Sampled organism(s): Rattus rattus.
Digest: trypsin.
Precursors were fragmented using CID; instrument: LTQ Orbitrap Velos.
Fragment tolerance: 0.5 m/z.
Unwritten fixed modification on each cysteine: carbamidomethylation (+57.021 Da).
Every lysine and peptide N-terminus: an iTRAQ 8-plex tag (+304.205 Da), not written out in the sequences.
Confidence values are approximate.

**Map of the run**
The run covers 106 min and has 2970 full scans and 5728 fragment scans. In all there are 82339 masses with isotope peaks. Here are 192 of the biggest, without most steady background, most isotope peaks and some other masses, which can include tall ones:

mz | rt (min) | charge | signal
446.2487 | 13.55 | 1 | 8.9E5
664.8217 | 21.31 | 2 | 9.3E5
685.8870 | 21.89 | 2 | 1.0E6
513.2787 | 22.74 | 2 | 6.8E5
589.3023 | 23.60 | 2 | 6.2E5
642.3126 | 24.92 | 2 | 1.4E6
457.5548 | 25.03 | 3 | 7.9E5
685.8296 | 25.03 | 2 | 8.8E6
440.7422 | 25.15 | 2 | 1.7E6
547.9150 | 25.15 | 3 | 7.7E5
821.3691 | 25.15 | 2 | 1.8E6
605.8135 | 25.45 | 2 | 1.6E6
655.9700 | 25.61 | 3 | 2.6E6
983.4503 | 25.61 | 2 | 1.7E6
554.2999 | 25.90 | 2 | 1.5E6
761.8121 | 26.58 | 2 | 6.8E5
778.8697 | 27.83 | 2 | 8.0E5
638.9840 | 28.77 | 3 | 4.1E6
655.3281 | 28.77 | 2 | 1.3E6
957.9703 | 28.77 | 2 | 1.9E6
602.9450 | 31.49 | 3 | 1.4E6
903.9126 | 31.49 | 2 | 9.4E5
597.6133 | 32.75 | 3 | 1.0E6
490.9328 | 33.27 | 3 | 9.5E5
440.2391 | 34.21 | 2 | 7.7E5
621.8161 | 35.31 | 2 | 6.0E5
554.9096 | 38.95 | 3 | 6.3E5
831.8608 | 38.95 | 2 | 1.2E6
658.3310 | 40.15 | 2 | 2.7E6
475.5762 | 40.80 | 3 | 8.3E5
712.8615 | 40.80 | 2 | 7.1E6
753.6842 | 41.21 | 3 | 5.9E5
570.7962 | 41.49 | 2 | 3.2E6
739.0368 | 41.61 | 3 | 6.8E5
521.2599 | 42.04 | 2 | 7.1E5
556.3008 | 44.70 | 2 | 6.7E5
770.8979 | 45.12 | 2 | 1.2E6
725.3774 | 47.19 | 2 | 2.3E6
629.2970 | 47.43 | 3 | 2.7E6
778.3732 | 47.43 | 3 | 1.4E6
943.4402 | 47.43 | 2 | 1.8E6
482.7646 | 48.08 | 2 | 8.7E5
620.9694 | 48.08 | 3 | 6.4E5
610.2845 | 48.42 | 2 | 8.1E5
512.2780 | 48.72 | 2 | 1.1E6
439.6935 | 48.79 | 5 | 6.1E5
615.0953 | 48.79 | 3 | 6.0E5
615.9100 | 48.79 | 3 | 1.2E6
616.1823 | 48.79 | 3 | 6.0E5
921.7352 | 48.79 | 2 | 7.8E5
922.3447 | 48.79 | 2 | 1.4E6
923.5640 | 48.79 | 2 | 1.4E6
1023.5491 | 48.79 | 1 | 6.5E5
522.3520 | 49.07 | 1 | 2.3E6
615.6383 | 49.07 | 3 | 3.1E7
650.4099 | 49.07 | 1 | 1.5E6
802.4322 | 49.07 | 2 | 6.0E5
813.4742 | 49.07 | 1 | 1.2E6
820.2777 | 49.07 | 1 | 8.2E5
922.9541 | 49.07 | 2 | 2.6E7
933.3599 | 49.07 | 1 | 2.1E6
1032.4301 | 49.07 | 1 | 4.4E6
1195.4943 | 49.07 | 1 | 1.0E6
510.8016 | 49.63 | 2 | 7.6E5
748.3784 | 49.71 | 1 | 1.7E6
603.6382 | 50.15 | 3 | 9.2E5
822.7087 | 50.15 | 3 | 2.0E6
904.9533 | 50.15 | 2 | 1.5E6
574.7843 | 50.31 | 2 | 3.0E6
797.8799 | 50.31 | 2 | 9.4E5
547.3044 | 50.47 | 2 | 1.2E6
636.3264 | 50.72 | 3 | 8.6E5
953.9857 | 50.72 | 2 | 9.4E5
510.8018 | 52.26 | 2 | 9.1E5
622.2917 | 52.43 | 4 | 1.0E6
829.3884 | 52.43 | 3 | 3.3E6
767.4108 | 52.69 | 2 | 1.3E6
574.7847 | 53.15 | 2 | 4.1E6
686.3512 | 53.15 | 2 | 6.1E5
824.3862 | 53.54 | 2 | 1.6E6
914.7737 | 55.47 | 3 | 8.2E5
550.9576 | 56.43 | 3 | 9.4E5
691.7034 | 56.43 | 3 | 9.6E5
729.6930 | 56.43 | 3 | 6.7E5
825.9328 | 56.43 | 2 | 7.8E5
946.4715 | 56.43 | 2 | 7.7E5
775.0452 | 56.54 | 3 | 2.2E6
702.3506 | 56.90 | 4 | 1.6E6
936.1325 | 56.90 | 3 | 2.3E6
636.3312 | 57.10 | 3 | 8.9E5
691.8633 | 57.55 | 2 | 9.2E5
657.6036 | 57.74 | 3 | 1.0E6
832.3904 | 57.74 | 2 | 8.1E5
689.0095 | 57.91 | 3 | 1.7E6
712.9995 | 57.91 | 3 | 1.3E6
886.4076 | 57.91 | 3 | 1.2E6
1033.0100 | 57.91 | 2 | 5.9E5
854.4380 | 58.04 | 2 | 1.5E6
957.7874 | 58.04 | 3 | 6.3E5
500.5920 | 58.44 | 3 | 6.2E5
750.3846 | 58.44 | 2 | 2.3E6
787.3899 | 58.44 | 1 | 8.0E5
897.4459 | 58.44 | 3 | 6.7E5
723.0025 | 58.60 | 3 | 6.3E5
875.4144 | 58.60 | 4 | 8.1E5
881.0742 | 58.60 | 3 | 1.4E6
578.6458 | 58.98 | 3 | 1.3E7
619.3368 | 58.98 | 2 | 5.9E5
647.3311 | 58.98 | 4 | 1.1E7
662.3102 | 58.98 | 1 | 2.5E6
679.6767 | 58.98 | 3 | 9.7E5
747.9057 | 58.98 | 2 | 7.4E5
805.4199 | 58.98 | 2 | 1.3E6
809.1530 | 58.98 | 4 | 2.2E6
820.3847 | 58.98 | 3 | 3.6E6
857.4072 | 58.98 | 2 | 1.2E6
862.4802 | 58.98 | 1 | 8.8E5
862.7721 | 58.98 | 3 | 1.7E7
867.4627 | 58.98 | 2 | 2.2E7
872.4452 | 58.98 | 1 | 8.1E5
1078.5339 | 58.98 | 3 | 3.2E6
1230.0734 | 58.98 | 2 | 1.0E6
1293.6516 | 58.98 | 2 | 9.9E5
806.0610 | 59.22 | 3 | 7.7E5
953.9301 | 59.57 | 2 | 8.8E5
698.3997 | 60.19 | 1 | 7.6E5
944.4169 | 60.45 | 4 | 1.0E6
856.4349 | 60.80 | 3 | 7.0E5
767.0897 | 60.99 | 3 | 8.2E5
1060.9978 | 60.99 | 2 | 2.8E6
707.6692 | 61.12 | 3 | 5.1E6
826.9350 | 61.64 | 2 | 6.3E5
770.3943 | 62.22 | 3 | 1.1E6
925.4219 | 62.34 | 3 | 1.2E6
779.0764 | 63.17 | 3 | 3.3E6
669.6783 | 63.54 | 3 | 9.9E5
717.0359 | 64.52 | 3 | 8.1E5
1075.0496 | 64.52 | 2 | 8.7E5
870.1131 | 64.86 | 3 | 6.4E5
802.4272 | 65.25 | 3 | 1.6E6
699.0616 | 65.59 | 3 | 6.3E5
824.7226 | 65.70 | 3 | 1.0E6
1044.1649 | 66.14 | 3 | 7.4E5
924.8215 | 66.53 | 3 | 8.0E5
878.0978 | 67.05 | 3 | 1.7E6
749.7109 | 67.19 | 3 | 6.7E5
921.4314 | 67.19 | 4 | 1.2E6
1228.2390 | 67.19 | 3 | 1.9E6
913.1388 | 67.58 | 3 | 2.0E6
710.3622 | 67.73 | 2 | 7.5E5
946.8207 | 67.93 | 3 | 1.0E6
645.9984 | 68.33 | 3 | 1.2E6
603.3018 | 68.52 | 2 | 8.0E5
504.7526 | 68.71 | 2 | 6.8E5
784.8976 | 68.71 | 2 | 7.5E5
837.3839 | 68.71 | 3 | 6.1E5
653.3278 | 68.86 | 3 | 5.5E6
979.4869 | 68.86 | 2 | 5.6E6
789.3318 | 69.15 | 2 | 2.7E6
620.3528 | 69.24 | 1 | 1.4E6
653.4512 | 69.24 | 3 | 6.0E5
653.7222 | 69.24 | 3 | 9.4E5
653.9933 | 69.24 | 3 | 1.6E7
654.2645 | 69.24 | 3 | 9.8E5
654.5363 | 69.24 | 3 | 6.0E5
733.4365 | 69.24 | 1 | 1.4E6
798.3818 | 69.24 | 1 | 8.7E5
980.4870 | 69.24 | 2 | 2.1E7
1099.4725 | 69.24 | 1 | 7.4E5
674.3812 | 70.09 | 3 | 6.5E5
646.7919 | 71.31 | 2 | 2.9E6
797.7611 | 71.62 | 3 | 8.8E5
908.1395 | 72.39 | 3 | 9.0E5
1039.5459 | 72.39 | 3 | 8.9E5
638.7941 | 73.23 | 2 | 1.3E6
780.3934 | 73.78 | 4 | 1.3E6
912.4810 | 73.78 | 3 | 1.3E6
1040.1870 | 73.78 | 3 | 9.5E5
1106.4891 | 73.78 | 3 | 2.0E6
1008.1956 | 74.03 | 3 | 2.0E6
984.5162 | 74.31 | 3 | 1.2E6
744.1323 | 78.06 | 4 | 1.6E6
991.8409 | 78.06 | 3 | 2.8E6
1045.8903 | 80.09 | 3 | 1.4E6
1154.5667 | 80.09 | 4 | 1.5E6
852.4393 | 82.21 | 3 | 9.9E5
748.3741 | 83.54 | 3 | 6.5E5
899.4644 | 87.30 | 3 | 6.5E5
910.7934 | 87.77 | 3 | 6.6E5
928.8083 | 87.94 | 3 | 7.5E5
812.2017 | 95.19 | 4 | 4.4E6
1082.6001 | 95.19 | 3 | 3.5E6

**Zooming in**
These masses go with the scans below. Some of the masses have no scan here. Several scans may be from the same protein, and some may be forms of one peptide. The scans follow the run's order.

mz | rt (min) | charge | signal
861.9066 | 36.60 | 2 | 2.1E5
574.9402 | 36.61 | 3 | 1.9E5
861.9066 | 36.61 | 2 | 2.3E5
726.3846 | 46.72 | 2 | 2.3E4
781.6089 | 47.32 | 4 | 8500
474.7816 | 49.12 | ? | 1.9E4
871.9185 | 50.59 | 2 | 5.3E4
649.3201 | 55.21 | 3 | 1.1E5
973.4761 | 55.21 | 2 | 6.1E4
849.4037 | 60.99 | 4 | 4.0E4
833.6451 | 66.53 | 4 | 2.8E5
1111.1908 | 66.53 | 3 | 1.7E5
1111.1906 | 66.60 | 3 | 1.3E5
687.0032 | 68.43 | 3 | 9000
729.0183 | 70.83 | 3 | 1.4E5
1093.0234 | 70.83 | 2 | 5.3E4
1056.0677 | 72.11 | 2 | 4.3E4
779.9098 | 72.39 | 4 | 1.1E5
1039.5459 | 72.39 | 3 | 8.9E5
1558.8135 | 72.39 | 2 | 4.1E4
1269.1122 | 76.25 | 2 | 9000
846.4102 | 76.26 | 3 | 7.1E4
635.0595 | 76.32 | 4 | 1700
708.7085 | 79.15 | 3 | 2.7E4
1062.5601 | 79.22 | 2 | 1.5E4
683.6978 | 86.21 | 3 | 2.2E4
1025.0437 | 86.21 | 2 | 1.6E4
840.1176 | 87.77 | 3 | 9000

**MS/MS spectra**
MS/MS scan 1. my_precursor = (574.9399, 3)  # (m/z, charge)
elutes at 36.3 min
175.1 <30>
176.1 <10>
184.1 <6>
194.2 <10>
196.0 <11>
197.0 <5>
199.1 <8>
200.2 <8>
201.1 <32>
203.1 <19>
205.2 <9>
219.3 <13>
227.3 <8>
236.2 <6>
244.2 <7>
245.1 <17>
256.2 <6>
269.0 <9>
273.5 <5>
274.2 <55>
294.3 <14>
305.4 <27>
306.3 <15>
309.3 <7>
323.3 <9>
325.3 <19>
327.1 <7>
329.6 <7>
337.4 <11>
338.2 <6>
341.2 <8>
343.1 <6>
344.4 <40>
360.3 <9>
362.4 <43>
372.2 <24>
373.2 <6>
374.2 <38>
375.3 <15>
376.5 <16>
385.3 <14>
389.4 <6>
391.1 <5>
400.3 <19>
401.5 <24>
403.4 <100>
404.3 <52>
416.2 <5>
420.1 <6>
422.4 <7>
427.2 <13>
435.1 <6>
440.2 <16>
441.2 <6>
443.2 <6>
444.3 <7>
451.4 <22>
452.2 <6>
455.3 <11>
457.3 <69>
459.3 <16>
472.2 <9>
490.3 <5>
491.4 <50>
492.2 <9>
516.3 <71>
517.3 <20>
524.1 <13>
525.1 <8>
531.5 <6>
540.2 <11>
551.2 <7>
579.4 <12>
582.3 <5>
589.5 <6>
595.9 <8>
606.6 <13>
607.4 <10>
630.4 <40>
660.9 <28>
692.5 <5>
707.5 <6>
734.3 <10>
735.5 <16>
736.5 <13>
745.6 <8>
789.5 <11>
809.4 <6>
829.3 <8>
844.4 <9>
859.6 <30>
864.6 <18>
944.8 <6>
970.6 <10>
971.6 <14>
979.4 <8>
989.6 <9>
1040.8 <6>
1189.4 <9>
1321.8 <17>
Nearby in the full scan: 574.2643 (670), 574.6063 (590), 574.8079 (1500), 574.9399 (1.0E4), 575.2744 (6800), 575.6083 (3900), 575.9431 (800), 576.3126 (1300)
Peptide: GEDEEDNNLEVR
Confidence in the match: confident, 99%
From: Dolichyl-diphosphooligosaccharide--protein glycosyltransferase subunit 1 (Rpn1, P07153, Rattus norvegicus)
Peaks accounted for: y(1) (175.1), y(2)-H2O (256.2), y(2) (274.2), b(1) (362.4), y(3)-H2O (385.3), y(3) (403.4), b(6)++ (490.3), b(2) (491.4), b(2) M+1 (492.2), y(4) (516.3), y(4) M+1 (517.3), b(3) (606.6), y(5) (630.4), b(9)++ (660.9), b(4) (735.5), y(7) (859.6), b(5) (864.6), b(6) (979.4)

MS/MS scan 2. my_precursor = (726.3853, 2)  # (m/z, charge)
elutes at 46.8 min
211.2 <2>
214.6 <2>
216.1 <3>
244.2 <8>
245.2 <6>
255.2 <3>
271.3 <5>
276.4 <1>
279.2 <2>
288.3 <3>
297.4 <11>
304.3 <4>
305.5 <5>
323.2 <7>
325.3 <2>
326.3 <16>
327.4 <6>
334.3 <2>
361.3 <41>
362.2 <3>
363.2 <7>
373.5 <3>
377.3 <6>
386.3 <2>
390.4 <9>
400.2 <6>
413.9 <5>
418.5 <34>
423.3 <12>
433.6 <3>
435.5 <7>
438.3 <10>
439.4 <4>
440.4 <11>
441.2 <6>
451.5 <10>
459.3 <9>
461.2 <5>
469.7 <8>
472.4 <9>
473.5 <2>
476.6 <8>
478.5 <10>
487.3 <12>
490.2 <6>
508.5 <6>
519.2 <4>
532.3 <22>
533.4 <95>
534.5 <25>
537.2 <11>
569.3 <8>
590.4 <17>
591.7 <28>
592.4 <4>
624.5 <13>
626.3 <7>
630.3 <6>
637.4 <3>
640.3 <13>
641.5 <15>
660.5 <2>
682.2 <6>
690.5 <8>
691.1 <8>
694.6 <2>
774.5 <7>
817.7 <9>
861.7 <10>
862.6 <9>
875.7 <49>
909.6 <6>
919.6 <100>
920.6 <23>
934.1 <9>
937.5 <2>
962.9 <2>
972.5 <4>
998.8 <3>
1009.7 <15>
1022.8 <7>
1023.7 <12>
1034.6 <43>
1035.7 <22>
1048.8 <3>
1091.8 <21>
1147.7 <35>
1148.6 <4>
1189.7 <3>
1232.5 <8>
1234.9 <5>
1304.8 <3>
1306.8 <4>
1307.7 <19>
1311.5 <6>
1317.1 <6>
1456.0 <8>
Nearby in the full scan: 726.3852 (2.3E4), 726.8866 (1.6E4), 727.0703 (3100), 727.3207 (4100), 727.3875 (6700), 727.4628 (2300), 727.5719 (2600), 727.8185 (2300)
Peptide: LN(deam)GSVVTDGER
Confidence in the match: confident, 98%
From: Tubulin-specific chaperone cofactor E-like protein (Tbcel, Q5PQJ7, Rattus norvegicus)
Peaks accounted for: y(2) (304.3), y(3) (361.3), y(3) M+1 (362.2), a(1) (390.4), b(1) (418.5), y(9)-H2O++ (451.5), y(4)-NH3 (459.3), b(2) (533.4), b(2) M+1 (534.5), b(3) (590.4), b(4)-NH3 (660.5), y(8) (862.6), b(6) (875.7), y(9) (919.6), y(9) M+1 (920.6), y(10) (1034.6), y(10) M+1 (1035.7), b(8) (1091.8)

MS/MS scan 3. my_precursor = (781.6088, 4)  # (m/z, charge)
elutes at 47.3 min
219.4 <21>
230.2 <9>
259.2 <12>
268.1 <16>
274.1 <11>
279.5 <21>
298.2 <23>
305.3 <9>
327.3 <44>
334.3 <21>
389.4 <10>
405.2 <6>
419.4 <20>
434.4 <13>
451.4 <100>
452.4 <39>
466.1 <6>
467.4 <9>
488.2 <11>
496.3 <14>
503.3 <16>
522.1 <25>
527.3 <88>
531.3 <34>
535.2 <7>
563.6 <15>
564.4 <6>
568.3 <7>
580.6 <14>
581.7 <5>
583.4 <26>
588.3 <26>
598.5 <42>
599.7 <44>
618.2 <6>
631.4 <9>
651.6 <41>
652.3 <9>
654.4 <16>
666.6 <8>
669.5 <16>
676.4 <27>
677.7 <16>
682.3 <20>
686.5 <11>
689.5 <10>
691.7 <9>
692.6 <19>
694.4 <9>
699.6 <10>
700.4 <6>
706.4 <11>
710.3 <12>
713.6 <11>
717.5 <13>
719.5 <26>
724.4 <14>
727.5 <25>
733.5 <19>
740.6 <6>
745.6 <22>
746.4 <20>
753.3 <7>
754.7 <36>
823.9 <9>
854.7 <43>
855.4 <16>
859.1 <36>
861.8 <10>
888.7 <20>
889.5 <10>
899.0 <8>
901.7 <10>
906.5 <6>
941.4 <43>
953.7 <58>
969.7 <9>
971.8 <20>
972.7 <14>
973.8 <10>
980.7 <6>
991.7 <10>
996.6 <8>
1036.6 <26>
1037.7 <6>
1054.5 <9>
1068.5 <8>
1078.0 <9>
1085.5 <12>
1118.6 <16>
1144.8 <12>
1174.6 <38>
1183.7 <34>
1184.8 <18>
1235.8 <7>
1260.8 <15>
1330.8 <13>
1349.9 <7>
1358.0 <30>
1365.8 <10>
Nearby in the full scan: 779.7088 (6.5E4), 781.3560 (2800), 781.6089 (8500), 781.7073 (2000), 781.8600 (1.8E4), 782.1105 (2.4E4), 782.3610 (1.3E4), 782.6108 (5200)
Peptide: FDDGDVTECKM(ox)DDDEEM(ox)K
Confidence in the match: confident, 99%
From: ubiquitinyl hydrolase 1 (Usp9x, A0A0G2K2C7, Rattus norvegicus)
Peaks accounted for: y(1) (451.4), y(2) (598.5), a(3) (654.4), b(3) (682.3), y(3) (727.5), b(10)++ (888.7), b(7) (1054.5), b(8) (1183.7), b(8) M+1 (1184.8)

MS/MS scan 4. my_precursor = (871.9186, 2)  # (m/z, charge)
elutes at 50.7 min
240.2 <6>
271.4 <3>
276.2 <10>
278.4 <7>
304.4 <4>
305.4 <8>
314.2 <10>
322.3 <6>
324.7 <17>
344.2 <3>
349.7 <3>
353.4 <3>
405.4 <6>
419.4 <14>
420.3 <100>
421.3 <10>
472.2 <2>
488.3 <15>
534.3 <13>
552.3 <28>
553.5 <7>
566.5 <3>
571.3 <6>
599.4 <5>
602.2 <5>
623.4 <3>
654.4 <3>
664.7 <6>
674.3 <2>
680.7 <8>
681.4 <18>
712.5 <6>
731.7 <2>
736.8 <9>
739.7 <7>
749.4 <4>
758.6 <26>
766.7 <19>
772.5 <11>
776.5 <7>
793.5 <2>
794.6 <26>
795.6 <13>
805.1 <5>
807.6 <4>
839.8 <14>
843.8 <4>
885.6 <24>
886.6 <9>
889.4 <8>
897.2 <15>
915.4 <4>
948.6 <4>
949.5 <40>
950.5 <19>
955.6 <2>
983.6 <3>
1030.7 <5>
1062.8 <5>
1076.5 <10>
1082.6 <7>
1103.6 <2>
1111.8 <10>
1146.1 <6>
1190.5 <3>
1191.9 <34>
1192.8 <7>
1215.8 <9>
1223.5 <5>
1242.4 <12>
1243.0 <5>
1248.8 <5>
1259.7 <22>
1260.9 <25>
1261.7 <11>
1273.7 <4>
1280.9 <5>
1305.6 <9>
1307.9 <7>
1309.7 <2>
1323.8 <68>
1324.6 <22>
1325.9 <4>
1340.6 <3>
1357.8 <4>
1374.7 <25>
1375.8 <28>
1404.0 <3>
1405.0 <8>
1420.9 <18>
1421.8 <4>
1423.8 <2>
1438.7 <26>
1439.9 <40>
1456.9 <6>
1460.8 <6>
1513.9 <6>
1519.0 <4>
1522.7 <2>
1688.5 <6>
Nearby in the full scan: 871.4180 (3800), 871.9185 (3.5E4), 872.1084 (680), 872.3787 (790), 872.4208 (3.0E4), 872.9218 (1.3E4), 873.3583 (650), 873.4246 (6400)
Peptide: N(deam)NFLPNADM(ox)ETR
Confidence in the match: leaning, 65%
Competing matches: NN(deam)FLPNADM(ox)ETR (doubtful, 35%)
These differ only in where the modification sits.
From: ubiquitinyl hydrolase 1 (Usp9x, A0A0G2K2C7, Rattus norvegicus)
Peaks accounted for, taking the likeliest candidate: y(2) (276.2), y(3) (405.4), b(1) (420.3), b(1) M+1 (421.3), b(2) or y(4)-H2O (534.3), y(4) (552.3), b(3) (681.4), b(4)-H2O (776.5), b(4) (794.6), b(4) M+1 (795.6), y(8) (949.5), y(8) M+1 (950.5), b(7) (1076.5), b(8) (1191.9), b(8) M+1 (1192.8), y(11)-H2O (1305.6), y(11) (1323.8), y(11) M+1 (1324.6)

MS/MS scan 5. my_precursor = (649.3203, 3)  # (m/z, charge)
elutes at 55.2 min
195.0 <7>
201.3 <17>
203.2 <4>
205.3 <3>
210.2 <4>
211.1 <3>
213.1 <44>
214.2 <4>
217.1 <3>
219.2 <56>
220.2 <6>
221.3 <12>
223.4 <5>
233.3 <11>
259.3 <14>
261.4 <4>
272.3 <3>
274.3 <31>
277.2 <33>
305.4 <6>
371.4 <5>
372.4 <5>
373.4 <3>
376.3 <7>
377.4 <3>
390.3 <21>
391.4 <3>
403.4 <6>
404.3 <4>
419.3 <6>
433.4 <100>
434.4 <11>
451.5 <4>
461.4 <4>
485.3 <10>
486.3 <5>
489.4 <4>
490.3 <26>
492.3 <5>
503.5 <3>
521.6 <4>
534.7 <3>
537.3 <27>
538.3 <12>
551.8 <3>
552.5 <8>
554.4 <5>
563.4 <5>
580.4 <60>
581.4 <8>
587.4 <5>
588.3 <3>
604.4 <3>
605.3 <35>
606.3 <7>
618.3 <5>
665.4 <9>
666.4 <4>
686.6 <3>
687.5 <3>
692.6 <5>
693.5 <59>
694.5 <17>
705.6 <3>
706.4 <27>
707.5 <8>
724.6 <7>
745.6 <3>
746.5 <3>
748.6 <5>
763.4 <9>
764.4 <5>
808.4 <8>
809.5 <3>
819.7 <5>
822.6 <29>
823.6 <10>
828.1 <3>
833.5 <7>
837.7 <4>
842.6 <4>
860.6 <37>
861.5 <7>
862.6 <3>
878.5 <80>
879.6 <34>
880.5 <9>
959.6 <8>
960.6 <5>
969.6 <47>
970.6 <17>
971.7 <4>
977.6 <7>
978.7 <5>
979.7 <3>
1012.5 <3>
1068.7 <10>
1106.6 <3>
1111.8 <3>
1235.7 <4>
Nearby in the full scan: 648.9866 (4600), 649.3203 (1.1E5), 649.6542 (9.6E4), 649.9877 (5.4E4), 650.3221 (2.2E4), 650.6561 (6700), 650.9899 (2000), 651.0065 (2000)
Peptide: QFIEM(ox)VN(deam)GTDSEVR
Confidence in the match: confident, 98%
From: RAN binding protein 9 (Ranbp9, A0A8I5Y176, Rattus norvegicus)
Peaks accounted for: y(2) (274.3), y(3) (403.4), b(1) (433.4), b(1) M+1 (434.4), y(9)++ (489.4), y(4) (490.3), a(2) (552.5), b(2) (580.4), b(2) M+1 (581.4), y(5)-H2O (587.4), y(5) (605.3), y(5) M+1 (606.3), a(3) (665.4), b(3) (693.5), b(3) M+1 (694.5), y(6) (706.4), y(6) M+1 (707.5), y(7) (763.4), y(7) M+1 (764.4), b(4) (822.6), b(4) M+1 (823.6), y(8) (878.5), y(8) M+1 (879.6), b(5) (969.6), b(5) M+1 (970.6), y(9) (977.6), y(9) M+1 (978.7), b(6) (1068.7)

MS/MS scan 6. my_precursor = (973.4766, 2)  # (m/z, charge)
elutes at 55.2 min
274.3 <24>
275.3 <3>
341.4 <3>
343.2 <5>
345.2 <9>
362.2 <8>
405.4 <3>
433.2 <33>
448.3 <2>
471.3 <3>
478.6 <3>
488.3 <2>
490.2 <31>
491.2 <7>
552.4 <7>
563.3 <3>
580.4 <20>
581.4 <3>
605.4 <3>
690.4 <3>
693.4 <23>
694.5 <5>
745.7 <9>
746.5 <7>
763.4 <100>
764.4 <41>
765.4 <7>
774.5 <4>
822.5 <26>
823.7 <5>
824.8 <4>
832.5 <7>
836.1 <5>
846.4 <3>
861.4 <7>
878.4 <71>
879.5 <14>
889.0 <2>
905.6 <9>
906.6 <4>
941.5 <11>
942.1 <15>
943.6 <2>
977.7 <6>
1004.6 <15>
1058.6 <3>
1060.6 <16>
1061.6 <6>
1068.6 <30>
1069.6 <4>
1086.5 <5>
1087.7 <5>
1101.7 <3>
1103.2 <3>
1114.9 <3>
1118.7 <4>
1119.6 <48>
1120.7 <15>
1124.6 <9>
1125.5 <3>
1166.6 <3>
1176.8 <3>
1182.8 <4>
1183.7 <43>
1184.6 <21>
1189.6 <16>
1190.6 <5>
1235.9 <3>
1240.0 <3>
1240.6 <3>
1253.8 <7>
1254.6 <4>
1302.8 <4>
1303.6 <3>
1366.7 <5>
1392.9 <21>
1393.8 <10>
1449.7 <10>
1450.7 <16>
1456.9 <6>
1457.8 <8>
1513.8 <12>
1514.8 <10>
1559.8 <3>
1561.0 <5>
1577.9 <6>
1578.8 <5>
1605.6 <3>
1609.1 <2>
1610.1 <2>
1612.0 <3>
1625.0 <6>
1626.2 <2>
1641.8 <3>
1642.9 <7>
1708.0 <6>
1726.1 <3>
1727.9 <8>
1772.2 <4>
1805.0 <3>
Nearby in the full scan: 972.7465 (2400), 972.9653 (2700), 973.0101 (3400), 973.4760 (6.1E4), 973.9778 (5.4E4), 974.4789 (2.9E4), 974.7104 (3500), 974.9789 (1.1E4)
Same neutral mass as scan 5, at another charge and at about the same time. Shared peaks include scan 5's b(3), b(4), b(6), y(2), y(4), y(5), y(7) and y(8).
Peptide: QFIEM(ox)VN(deam)GTDSEVR
Confidence in the match: confident, 99%
From: RAN binding protein 9 (Ranbp9, A0A8I5Y176, Rattus norvegicus)
Peaks accounted for: y(2) (274.3), a(1) (405.4), b(1) (433.2), y(4) (490.2), y(4) M+1 (491.2), a(2) (552.4), b(2) (580.4), b(2) M+1 (581.4), y(5) (605.4), b(3) (693.4), b(3) M+1 (694.5), y(7) (763.4), y(7) M+1 (764.4), b(4) (822.5), y(8)-NH3 (861.4), y(8) (878.4), y(8) M+1 (879.5), a(5) (941.5), b(6) (1068.6), b(6) M+1 (1069.6), y(10) (1124.6), y(10) M+1 (1125.5), b(7)-NH3 (1166.6), b(7) (1183.7), b(7) M+1 (1184.6), b(8) (1240.6), y(12) (1366.7), b(10) (1456.9), y(13) (1513.8), y(13) M+1 (1514.8)

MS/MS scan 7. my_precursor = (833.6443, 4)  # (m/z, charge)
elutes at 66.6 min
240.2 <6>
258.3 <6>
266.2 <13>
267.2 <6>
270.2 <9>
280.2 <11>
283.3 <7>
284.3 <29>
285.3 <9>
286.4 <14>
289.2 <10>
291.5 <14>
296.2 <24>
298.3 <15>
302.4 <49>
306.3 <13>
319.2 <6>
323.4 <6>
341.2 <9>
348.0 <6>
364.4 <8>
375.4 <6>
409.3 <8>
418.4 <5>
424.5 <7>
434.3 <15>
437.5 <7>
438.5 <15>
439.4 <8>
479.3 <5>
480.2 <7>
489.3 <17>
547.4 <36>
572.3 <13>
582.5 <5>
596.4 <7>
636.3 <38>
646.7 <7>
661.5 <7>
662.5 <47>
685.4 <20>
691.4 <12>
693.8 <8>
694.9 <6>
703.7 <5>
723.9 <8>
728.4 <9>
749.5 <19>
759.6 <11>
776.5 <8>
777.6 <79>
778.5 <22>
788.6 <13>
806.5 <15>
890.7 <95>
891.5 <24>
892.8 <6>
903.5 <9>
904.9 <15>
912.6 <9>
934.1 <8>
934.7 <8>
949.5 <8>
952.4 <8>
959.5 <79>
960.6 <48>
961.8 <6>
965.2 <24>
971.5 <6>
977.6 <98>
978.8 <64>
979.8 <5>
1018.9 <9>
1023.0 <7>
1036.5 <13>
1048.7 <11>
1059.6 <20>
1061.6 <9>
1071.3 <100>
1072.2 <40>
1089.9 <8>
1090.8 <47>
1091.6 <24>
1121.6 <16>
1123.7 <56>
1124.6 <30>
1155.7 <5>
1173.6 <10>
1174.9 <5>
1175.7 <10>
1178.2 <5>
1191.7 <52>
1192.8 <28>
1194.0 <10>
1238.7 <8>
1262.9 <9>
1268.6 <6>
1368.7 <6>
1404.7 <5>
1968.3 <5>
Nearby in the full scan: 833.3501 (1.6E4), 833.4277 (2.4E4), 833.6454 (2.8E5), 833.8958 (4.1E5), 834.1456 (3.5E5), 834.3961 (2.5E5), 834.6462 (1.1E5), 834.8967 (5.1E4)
Peptide: ELDDISLTPDPEPTHEDPNYLM(ox)ANER
Confidence in the match: confident, 99%
From: Protein RUFY3 (Rufy3, Q5FVJ0, Rattus norvegicus)
Peaks accounted for: y(6)++ (375.4), y(3) (418.4), b(1) (434.3), y(4) (489.3), b(2) (547.4), y(5) (636.3), b(3) (662.5), y(6) (749.5), b(4)-H2O (759.6), b(4) (777.6), b(4) M+1 (778.5), b(5) (890.7), b(5) M+1 (891.5), y(7) (912.6), b(6)-H2O (959.5), b(6)-H2O M+1 (960.6), y(16)++ (965.2), b(6) (977.6), b(6) M+1 (978.8), y(18)++ (1071.3), b(7) (1090.8), b(7) M+1 (1091.6), y(19)++ (1121.6), y(9) (1123.7), y(9) M+1 (1124.6), b(8)-H2O (1173.6), y(20)++ (1178.2), b(8) (1191.7), b(8) M+1 (1192.8), y(10) (1238.7)

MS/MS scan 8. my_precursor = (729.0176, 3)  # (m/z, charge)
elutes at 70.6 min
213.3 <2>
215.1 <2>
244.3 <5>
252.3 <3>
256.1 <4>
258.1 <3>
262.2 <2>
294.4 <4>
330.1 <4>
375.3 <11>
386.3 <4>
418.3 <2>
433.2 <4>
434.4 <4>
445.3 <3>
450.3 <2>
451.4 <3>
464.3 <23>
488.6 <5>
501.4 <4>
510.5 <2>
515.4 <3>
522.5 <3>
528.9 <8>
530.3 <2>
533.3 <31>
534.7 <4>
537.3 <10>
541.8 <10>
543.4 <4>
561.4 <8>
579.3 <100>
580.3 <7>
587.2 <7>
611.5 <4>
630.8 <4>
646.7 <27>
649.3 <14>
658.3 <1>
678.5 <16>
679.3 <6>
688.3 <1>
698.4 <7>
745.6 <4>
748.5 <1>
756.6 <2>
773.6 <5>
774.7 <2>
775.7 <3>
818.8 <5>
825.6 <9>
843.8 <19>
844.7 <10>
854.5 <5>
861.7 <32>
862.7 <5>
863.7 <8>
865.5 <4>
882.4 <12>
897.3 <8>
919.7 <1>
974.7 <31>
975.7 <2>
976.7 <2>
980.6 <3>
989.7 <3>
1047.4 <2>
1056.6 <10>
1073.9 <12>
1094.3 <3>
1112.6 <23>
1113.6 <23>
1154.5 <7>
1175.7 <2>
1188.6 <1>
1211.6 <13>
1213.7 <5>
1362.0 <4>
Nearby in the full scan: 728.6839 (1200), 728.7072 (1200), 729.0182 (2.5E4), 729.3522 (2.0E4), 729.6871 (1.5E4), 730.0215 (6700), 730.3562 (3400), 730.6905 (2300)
Peptide: EVLQSLVDDGM(ox)VDCER
Confidence in the match: confident, 99%
From: Meiotic nuclear division protein 1 homolog (Mnd1, F1LWN6, Rattus norvegicus)
Peaks accounted for: y(3) (464.3), b(2)-H2O (515.4), b(2) (533.3), y(4)-H2O (561.4), y(4) (579.3), y(4) M+1 (580.3), b(3) (646.7), y(5) (678.5), b(4)-H2O (756.6), y(6) (825.6), b(5)-H2O (843.8), b(5)-H2O M+1 (844.7), b(5) or b(13)++ (861.7), y(7)-NH3 (865.5), y(7) (882.4), b(6) (974.7), b(6) M+1 (975.7), b(7)-NH3 (1056.6), b(7) (1073.9), y(9) (1112.6), y(10) (1211.6)

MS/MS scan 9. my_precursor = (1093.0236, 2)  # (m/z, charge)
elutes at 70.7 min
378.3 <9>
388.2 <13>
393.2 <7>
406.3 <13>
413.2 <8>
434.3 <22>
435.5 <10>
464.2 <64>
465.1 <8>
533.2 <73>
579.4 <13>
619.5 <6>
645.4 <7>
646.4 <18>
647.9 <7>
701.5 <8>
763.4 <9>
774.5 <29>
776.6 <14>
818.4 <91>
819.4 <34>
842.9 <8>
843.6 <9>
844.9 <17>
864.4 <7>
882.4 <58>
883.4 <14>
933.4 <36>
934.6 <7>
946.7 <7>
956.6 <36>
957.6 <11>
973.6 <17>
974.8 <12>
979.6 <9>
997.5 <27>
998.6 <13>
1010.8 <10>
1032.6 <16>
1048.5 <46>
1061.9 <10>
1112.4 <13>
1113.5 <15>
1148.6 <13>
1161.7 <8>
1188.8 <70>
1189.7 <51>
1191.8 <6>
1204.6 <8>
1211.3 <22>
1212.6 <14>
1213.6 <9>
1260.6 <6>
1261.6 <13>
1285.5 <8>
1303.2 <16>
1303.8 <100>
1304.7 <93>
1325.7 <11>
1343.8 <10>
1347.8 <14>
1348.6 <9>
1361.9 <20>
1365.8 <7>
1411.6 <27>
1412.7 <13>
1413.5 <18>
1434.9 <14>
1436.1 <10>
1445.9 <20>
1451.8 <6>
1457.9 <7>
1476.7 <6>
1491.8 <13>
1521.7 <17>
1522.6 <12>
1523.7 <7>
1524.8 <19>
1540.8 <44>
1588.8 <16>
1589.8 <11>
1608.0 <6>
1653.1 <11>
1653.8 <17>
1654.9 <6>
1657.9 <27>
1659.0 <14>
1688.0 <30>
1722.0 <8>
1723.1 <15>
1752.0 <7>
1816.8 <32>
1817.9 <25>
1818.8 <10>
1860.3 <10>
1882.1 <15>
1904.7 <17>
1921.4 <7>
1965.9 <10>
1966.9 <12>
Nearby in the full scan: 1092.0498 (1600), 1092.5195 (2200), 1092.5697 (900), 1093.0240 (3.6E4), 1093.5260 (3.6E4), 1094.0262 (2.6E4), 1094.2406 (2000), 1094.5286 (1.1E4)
Same neutral mass as scan 8, at another charge and at about the same time. Shared peaks include scan 8's b(2), b(3), y(3), y(4), y(7) and y(9).
Peptide: EVLQSLVDDGM(ox)VDCER
Confidence in the match: confident, 99%
From: Meiotic nuclear division protein 1 homolog (Mnd1, F1LWN6, Rattus norvegicus)
Peaks accounted for: a(1) (406.3), b(1) (434.3), y(3) (464.2), y(3) M+1 (465.1), b(2) (533.2), y(4) (579.4), b(3) (646.4), b(4) (774.5), b(5)-H2O (843.6), y(7)-H2O (864.4), y(7) (882.4), y(7) M+1 (883.4), a(6) (946.7), b(6)-H2O (956.6), y(8) (997.5), y(8) M+1 (998.6), y(9) (1112.4), b(8) (1188.8), b(8) M+1 (1189.7), b(9) (1303.8), b(9) M+1 (1304.7), b(10)-NH3 (1343.8), y(12) (1411.6), y(12) M+1 (1412.7), y(13)-H2O (1521.7), y(13)-H2O M+1 (1522.6), b(12)-H2O (1588.8), b(12)-H2O M+1 (1589.8), b(13) (1722.0), y(15) (1752.0)

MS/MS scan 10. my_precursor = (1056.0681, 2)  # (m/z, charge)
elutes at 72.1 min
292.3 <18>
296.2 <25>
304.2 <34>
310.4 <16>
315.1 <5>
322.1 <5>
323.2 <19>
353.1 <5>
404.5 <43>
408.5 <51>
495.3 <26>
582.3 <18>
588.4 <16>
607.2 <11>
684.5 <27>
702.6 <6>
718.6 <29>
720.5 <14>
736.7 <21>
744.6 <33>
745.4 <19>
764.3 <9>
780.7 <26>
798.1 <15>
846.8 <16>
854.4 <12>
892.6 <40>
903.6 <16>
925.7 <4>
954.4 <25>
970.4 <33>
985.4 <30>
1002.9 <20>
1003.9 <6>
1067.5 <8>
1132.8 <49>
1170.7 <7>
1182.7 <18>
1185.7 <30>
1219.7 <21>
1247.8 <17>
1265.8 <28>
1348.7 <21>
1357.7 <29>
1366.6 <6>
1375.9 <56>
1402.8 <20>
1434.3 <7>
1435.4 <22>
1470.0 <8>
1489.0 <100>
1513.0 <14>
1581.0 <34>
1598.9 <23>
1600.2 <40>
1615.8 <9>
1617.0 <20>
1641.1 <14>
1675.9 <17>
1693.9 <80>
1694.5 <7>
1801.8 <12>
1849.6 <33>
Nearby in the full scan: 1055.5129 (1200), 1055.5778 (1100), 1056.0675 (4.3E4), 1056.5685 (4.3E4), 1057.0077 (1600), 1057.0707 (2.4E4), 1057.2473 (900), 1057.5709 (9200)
Peptide: IITITGTQDQIQNAQY
Confidence in the match: confident, 99%
From: Heterogeneous nuclear ribonucleoprotein K (Hnrnpk, P61980, Rattus norvegicus)
Peaks accounted for: y(2)-H2O (292.3), y(2) (310.4), y(4) (495.3), y(6)-H2O (718.6), y(6) (736.7), b(5) (846.8), b(6) (903.6), b(8) (1132.8), b(9) (1247.8), y(11) (1265.8), y(12)-H2O (1348.7), b(10)-H2O (1357.7), y(12) (1366.6), b(10) (1375.9), b(11) (1489.0), y(14) (1581.0), b(12)-H2O (1598.9), b(12) (1617.0), y(15)-H2O (1675.9), y(15) (1693.9)

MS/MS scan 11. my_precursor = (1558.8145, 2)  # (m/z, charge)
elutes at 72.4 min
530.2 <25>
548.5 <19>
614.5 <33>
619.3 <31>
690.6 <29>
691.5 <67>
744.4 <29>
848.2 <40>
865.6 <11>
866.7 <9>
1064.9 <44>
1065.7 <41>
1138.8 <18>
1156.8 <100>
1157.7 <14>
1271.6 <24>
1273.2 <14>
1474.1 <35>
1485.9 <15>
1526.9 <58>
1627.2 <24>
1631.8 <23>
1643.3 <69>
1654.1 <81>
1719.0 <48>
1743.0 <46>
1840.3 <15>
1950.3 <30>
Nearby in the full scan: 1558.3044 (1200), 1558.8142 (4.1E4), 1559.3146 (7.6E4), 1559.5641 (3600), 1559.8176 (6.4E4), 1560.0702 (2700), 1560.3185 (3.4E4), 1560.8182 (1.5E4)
Peptide: DQAVFPQNGLVVSSVDVQSVEPVDQR
Confidence in the match: fairly confident, 90%
From: Major vault protein (Mvp, Q62667, Rattus norvegicus)
Peaks accounted for: b(2) (548.5), y(5) (614.5), a(4) (690.6), b(5) (865.6), y(10)-H2O (1138.8), y(10) (1156.8), y(10) M+1 (1157.7), b(11) (1474.1), y(16) (1743.0)

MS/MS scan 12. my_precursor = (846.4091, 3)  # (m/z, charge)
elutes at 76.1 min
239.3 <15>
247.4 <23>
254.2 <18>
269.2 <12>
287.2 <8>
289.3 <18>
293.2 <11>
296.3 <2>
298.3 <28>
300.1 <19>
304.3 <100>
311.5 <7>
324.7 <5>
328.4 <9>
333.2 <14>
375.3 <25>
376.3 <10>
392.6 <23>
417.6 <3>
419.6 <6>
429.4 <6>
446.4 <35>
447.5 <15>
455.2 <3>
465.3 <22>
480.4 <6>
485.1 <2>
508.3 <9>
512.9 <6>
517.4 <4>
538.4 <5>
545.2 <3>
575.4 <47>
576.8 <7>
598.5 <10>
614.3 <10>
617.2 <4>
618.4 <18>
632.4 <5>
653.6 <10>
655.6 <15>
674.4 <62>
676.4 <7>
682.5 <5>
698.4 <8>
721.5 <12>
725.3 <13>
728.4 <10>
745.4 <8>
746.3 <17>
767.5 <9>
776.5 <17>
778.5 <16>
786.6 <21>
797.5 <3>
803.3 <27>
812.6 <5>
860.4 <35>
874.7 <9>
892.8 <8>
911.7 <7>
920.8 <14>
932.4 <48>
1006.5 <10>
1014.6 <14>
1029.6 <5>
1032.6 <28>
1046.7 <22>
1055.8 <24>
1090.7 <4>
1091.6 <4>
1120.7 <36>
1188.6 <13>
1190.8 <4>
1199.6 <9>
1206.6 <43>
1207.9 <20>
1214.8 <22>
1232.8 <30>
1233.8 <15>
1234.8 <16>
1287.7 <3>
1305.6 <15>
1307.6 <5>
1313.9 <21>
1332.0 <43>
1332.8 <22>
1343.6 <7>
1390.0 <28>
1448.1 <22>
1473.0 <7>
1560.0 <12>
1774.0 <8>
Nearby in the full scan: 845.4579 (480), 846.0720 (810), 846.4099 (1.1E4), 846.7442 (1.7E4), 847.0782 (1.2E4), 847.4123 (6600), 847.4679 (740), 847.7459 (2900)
Peptide: SPECLDLLVDCGAEVEAAER
Confidence in the match: confident, 98%
From: Nuclear factor NF-kappa-B p100 subunit (Nfkb2, A0A8I6G6F3, Rattus norvegicus)
Peaks accounted for: y(2)-NH3 (287.2), y(2) (304.3), y(3) (375.3), y(4)-NH3 (429.4), y(4) (446.4), y(5) (575.4), b(3) (618.4), y(12)++ (653.6), y(6) (674.4), b(4) (778.5), y(7)-NH3 (786.6), y(8) (874.7), b(14)++ (932.4), b(6) (1006.5), b(16)++ (1046.7), y(11)-H2O (1188.6), y(11) (1206.6), b(8)-H2O (1214.8), b(8) (1232.8), b(8) M+1 (1233.8), y(12)-H2O (1287.7), y(12) (1305.6), b(9)-H2O (1313.9), b(9) (1332.0), b(9) M+1 (1332.8)

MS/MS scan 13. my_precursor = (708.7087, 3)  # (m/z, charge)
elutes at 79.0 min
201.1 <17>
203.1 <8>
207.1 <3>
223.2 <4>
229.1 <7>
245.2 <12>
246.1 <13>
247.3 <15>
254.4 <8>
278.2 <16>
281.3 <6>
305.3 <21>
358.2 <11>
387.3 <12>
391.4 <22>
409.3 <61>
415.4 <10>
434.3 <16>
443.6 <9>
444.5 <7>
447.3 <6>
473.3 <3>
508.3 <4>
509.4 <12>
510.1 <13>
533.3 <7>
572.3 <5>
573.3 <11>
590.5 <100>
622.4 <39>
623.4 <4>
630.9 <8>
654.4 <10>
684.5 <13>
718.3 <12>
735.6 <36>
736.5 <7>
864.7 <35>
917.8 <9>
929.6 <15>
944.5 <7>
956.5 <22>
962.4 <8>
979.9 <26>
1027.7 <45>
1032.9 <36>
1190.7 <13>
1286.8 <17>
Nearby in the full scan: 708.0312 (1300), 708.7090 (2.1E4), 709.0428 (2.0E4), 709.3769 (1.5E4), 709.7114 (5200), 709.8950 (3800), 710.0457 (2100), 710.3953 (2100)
Peptide: EGVVDLDLDELNVYAR
Confidence in the match: confident, 99%
From: Nucleotidyltransferase MB21D2 (Mb21d2, D4ACS3, Rattus norvegicus)
Peaks accounted for: y(2) (246.1), y(3)-H2O (391.4), y(3) (409.3), b(1) (434.3), b(2)-H2O (473.3), y(4) (508.3), b(8)++ (573.3), b(3) (590.5), y(5) (622.4), y(5) M+1 (623.4), b(9)++ (630.9), y(6) (735.6), y(6) M+1 (736.5), y(7) (864.7), b(6) (917.8), b(7) (1032.9), y(10)-NH3 (1190.7)

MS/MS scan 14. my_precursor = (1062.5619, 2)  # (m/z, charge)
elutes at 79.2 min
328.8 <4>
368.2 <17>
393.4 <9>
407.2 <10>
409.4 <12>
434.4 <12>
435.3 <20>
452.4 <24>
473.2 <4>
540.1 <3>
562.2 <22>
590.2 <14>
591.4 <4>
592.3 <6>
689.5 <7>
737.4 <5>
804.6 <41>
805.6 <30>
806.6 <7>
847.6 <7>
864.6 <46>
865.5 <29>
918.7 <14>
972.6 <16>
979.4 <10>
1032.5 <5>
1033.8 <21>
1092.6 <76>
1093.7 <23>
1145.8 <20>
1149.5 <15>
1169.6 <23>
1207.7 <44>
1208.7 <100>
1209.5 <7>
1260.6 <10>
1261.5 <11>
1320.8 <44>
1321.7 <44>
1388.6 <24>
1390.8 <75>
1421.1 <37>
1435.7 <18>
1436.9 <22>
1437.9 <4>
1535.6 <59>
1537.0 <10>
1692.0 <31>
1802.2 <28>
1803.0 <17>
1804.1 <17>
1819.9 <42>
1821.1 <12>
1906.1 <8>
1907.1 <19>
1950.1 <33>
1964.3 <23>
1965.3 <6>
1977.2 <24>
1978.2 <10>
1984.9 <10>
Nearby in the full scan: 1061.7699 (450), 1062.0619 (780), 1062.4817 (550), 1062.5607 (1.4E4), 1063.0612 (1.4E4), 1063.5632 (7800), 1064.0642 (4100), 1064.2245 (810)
Same neutral mass as scan 13, in a different charge state and at about the same time. Shared peaks include that scan's b(1), b(7), y(3) and y(7).
Peptide: EGVVDLDLDELNVYAR
Confidence in the match: confident, 99%
From: Nucleotidyltransferase MB21D2 (Mb21d2, D4ACS3, Rattus norvegicus)
Peaks accounted for: y(3) (409.4), b(1) (434.4), b(4) (689.5), b(5) (804.6), y(7)-NH3 (847.6), y(7) (864.6), y(7) M+1 (865.5), b(7) (1032.5), y(9) (1092.6), y(9) M+1 (1093.7), b(8) (1145.8), y(10) (1207.7), y(11) (1320.8), y(11) M+1 (1321.7), y(12) (1435.7), b(15) (1950.1)

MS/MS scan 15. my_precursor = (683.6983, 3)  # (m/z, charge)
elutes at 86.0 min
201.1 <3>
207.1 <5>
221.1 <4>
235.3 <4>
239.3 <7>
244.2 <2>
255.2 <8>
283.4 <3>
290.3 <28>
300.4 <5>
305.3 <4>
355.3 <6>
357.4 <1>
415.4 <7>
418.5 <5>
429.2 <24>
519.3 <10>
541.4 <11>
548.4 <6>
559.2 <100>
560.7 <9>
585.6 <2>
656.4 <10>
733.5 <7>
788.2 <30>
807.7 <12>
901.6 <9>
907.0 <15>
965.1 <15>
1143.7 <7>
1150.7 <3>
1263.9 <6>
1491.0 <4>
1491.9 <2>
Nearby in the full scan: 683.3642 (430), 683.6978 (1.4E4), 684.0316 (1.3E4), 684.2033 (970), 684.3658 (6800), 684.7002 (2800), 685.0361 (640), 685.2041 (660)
Peptide: IELFVGGELIDPGDDR
Confidence in the match: fairly confident, 90%
From: ubiquitinyl hydrolase 1 (Usp9x, A0A0G2K2C7, Rattus norvegicus)
Peaks accounted for: y(2) (290.3), b(1) (418.5), a(2) (519.3), y(5)-H2O (541.4), y(5) (559.2), y(6)-H2O (656.4), b(4) (807.7), b(5) (907.0), y(11) (1143.7), b(11) (1491.0), b(11) M+1 (1491.9)

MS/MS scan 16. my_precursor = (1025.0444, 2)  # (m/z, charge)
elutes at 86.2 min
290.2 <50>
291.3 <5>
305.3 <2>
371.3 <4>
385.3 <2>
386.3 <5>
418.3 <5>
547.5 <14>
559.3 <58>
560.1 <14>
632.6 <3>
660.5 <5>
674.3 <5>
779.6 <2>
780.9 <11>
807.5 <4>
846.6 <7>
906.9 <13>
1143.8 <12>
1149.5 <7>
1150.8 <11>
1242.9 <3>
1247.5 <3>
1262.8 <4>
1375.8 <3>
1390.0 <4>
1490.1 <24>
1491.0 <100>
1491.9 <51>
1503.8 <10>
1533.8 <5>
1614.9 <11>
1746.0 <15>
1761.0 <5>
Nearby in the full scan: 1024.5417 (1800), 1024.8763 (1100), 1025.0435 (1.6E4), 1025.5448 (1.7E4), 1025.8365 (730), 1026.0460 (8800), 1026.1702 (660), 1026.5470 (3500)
The same neutral mass as scan 15, in a different charge state and at about the same time. The peaks in common include that scan's b(1), b(4), b(11), y(2) and y(5).
Peptide: IELFVGGELIDPGDDR
Confidence in the match: confident, 99%
From: ubiquitinyl hydrolase 1 (Usp9x, A0A0G2K2C7, Rattus norvegicus)
Peaks accounted for: y(2) (290.2), b(1) (418.3), b(2) (547.5), y(5) (559.3), y(5) M+1 (560.1), a(3) (632.6), b(3) (660.5), y(6) (674.3), a(4) (779.6), b(4) (807.5), b(9) (1262.8), b(10) (1375.8), b(11) (1491.0), b(11) M+1 (1491.9), y(15)-NH3 (1614.9)

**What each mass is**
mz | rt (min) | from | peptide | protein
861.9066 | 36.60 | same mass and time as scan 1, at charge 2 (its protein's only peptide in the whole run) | GEDEEDNNLEVR | Rpn1 (rests on one peptide)
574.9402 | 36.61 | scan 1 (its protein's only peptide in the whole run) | GEDEEDNNLEVR | Rpn1 (rests on one peptide)
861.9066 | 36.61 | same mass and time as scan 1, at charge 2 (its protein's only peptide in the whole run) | GEDEEDNNLEVR | Rpn1 (rests on one peptide)
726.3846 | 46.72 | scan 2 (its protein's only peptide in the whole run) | LN(deam)GSVVTDGER | Tbcel (rests on one peptide)
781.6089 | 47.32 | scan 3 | FDDGDVTECKM(ox)DDDEEM(ox)K | Usp9x
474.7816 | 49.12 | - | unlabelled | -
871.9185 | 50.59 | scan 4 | N(deam)NFLPNADM(ox)ETR (site uncertain) | Usp9x
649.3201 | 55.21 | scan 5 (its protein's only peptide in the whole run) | QFIEM(ox)VN(deam)GTDSEVR | Ranbp9 (rests on one peptide)
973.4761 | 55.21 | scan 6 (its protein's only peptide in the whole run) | QFIEM(ox)VN(deam)GTDSEVR | Ranbp9 (rests on one peptide)
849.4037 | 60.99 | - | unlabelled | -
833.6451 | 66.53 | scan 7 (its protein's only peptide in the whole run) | ELDDISLTPDPEPTHEDPNYLM(ox)ANER | Rufy3 (rests on one peptide)
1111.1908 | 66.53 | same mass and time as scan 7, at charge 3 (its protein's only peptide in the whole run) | ELDDISLTPDPEPTHEDPNYLM(ox)ANER | Rufy3 (rests on one peptide)
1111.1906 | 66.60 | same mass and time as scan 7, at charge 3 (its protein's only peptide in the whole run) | ELDDISLTPDPEPTHEDPNYLM(ox)ANER | Rufy3 (rests on one peptide)
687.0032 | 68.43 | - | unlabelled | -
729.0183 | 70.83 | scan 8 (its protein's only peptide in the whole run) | EVLQSLVDDGM(ox)VDCER | Mnd1 (rests on one peptide)
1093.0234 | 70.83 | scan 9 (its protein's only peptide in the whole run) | EVLQSLVDDGM(ox)VDCER | Mnd1 (rests on one peptide)
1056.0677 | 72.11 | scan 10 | IITITGTQDQIQNAQY | Hnrnpk
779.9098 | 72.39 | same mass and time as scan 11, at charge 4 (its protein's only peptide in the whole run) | DQAVFPQNGLVVSSVDVQSVEPVDQR | Mvp (rests on one peptide)
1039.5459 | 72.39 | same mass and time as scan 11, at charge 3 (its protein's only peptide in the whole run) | DQAVFPQNGLVVSSVDVQSVEPVDQR | Mvp (rests on one peptide)
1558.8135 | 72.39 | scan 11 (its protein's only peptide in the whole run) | DQAVFPQNGLVVSSVDVQSVEPVDQR | Mvp (rests on one peptide)
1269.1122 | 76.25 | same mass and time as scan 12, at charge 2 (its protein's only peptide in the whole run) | SPECLDLLVDCGAEVEAAER | Nfkb2 (rests on one peptide)
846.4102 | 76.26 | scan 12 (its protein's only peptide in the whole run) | SPECLDLLVDCGAEVEAAER | Nfkb2 (rests on one peptide)
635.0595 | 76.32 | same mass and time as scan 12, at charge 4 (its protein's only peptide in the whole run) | SPECLDLLVDCGAEVEAAER | Nfkb2 (rests on one peptide)
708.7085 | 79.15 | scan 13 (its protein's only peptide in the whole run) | EGVVDLDLDELNVYAR | Mb21d2 (rests on one peptide)
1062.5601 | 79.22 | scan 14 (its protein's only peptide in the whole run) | EGVVDLDLDELNVYAR | Mb21d2 (rests on one peptide)
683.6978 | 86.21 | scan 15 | IELFVGGELIDPGDDR | Usp9x
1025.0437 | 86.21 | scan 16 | IELFVGGELIDPGDDR | Usp9x
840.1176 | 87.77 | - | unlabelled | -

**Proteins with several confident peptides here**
- Scans 3, 4, 15 and 16: 3 peptides of ubiquitinyl hydrolase 1 (Usp9x, A0A0G2K2C7, Rattus norvegicus). These scans cover residues 937-952, 1138-1149 and 1905-1922 of its 2559 residues.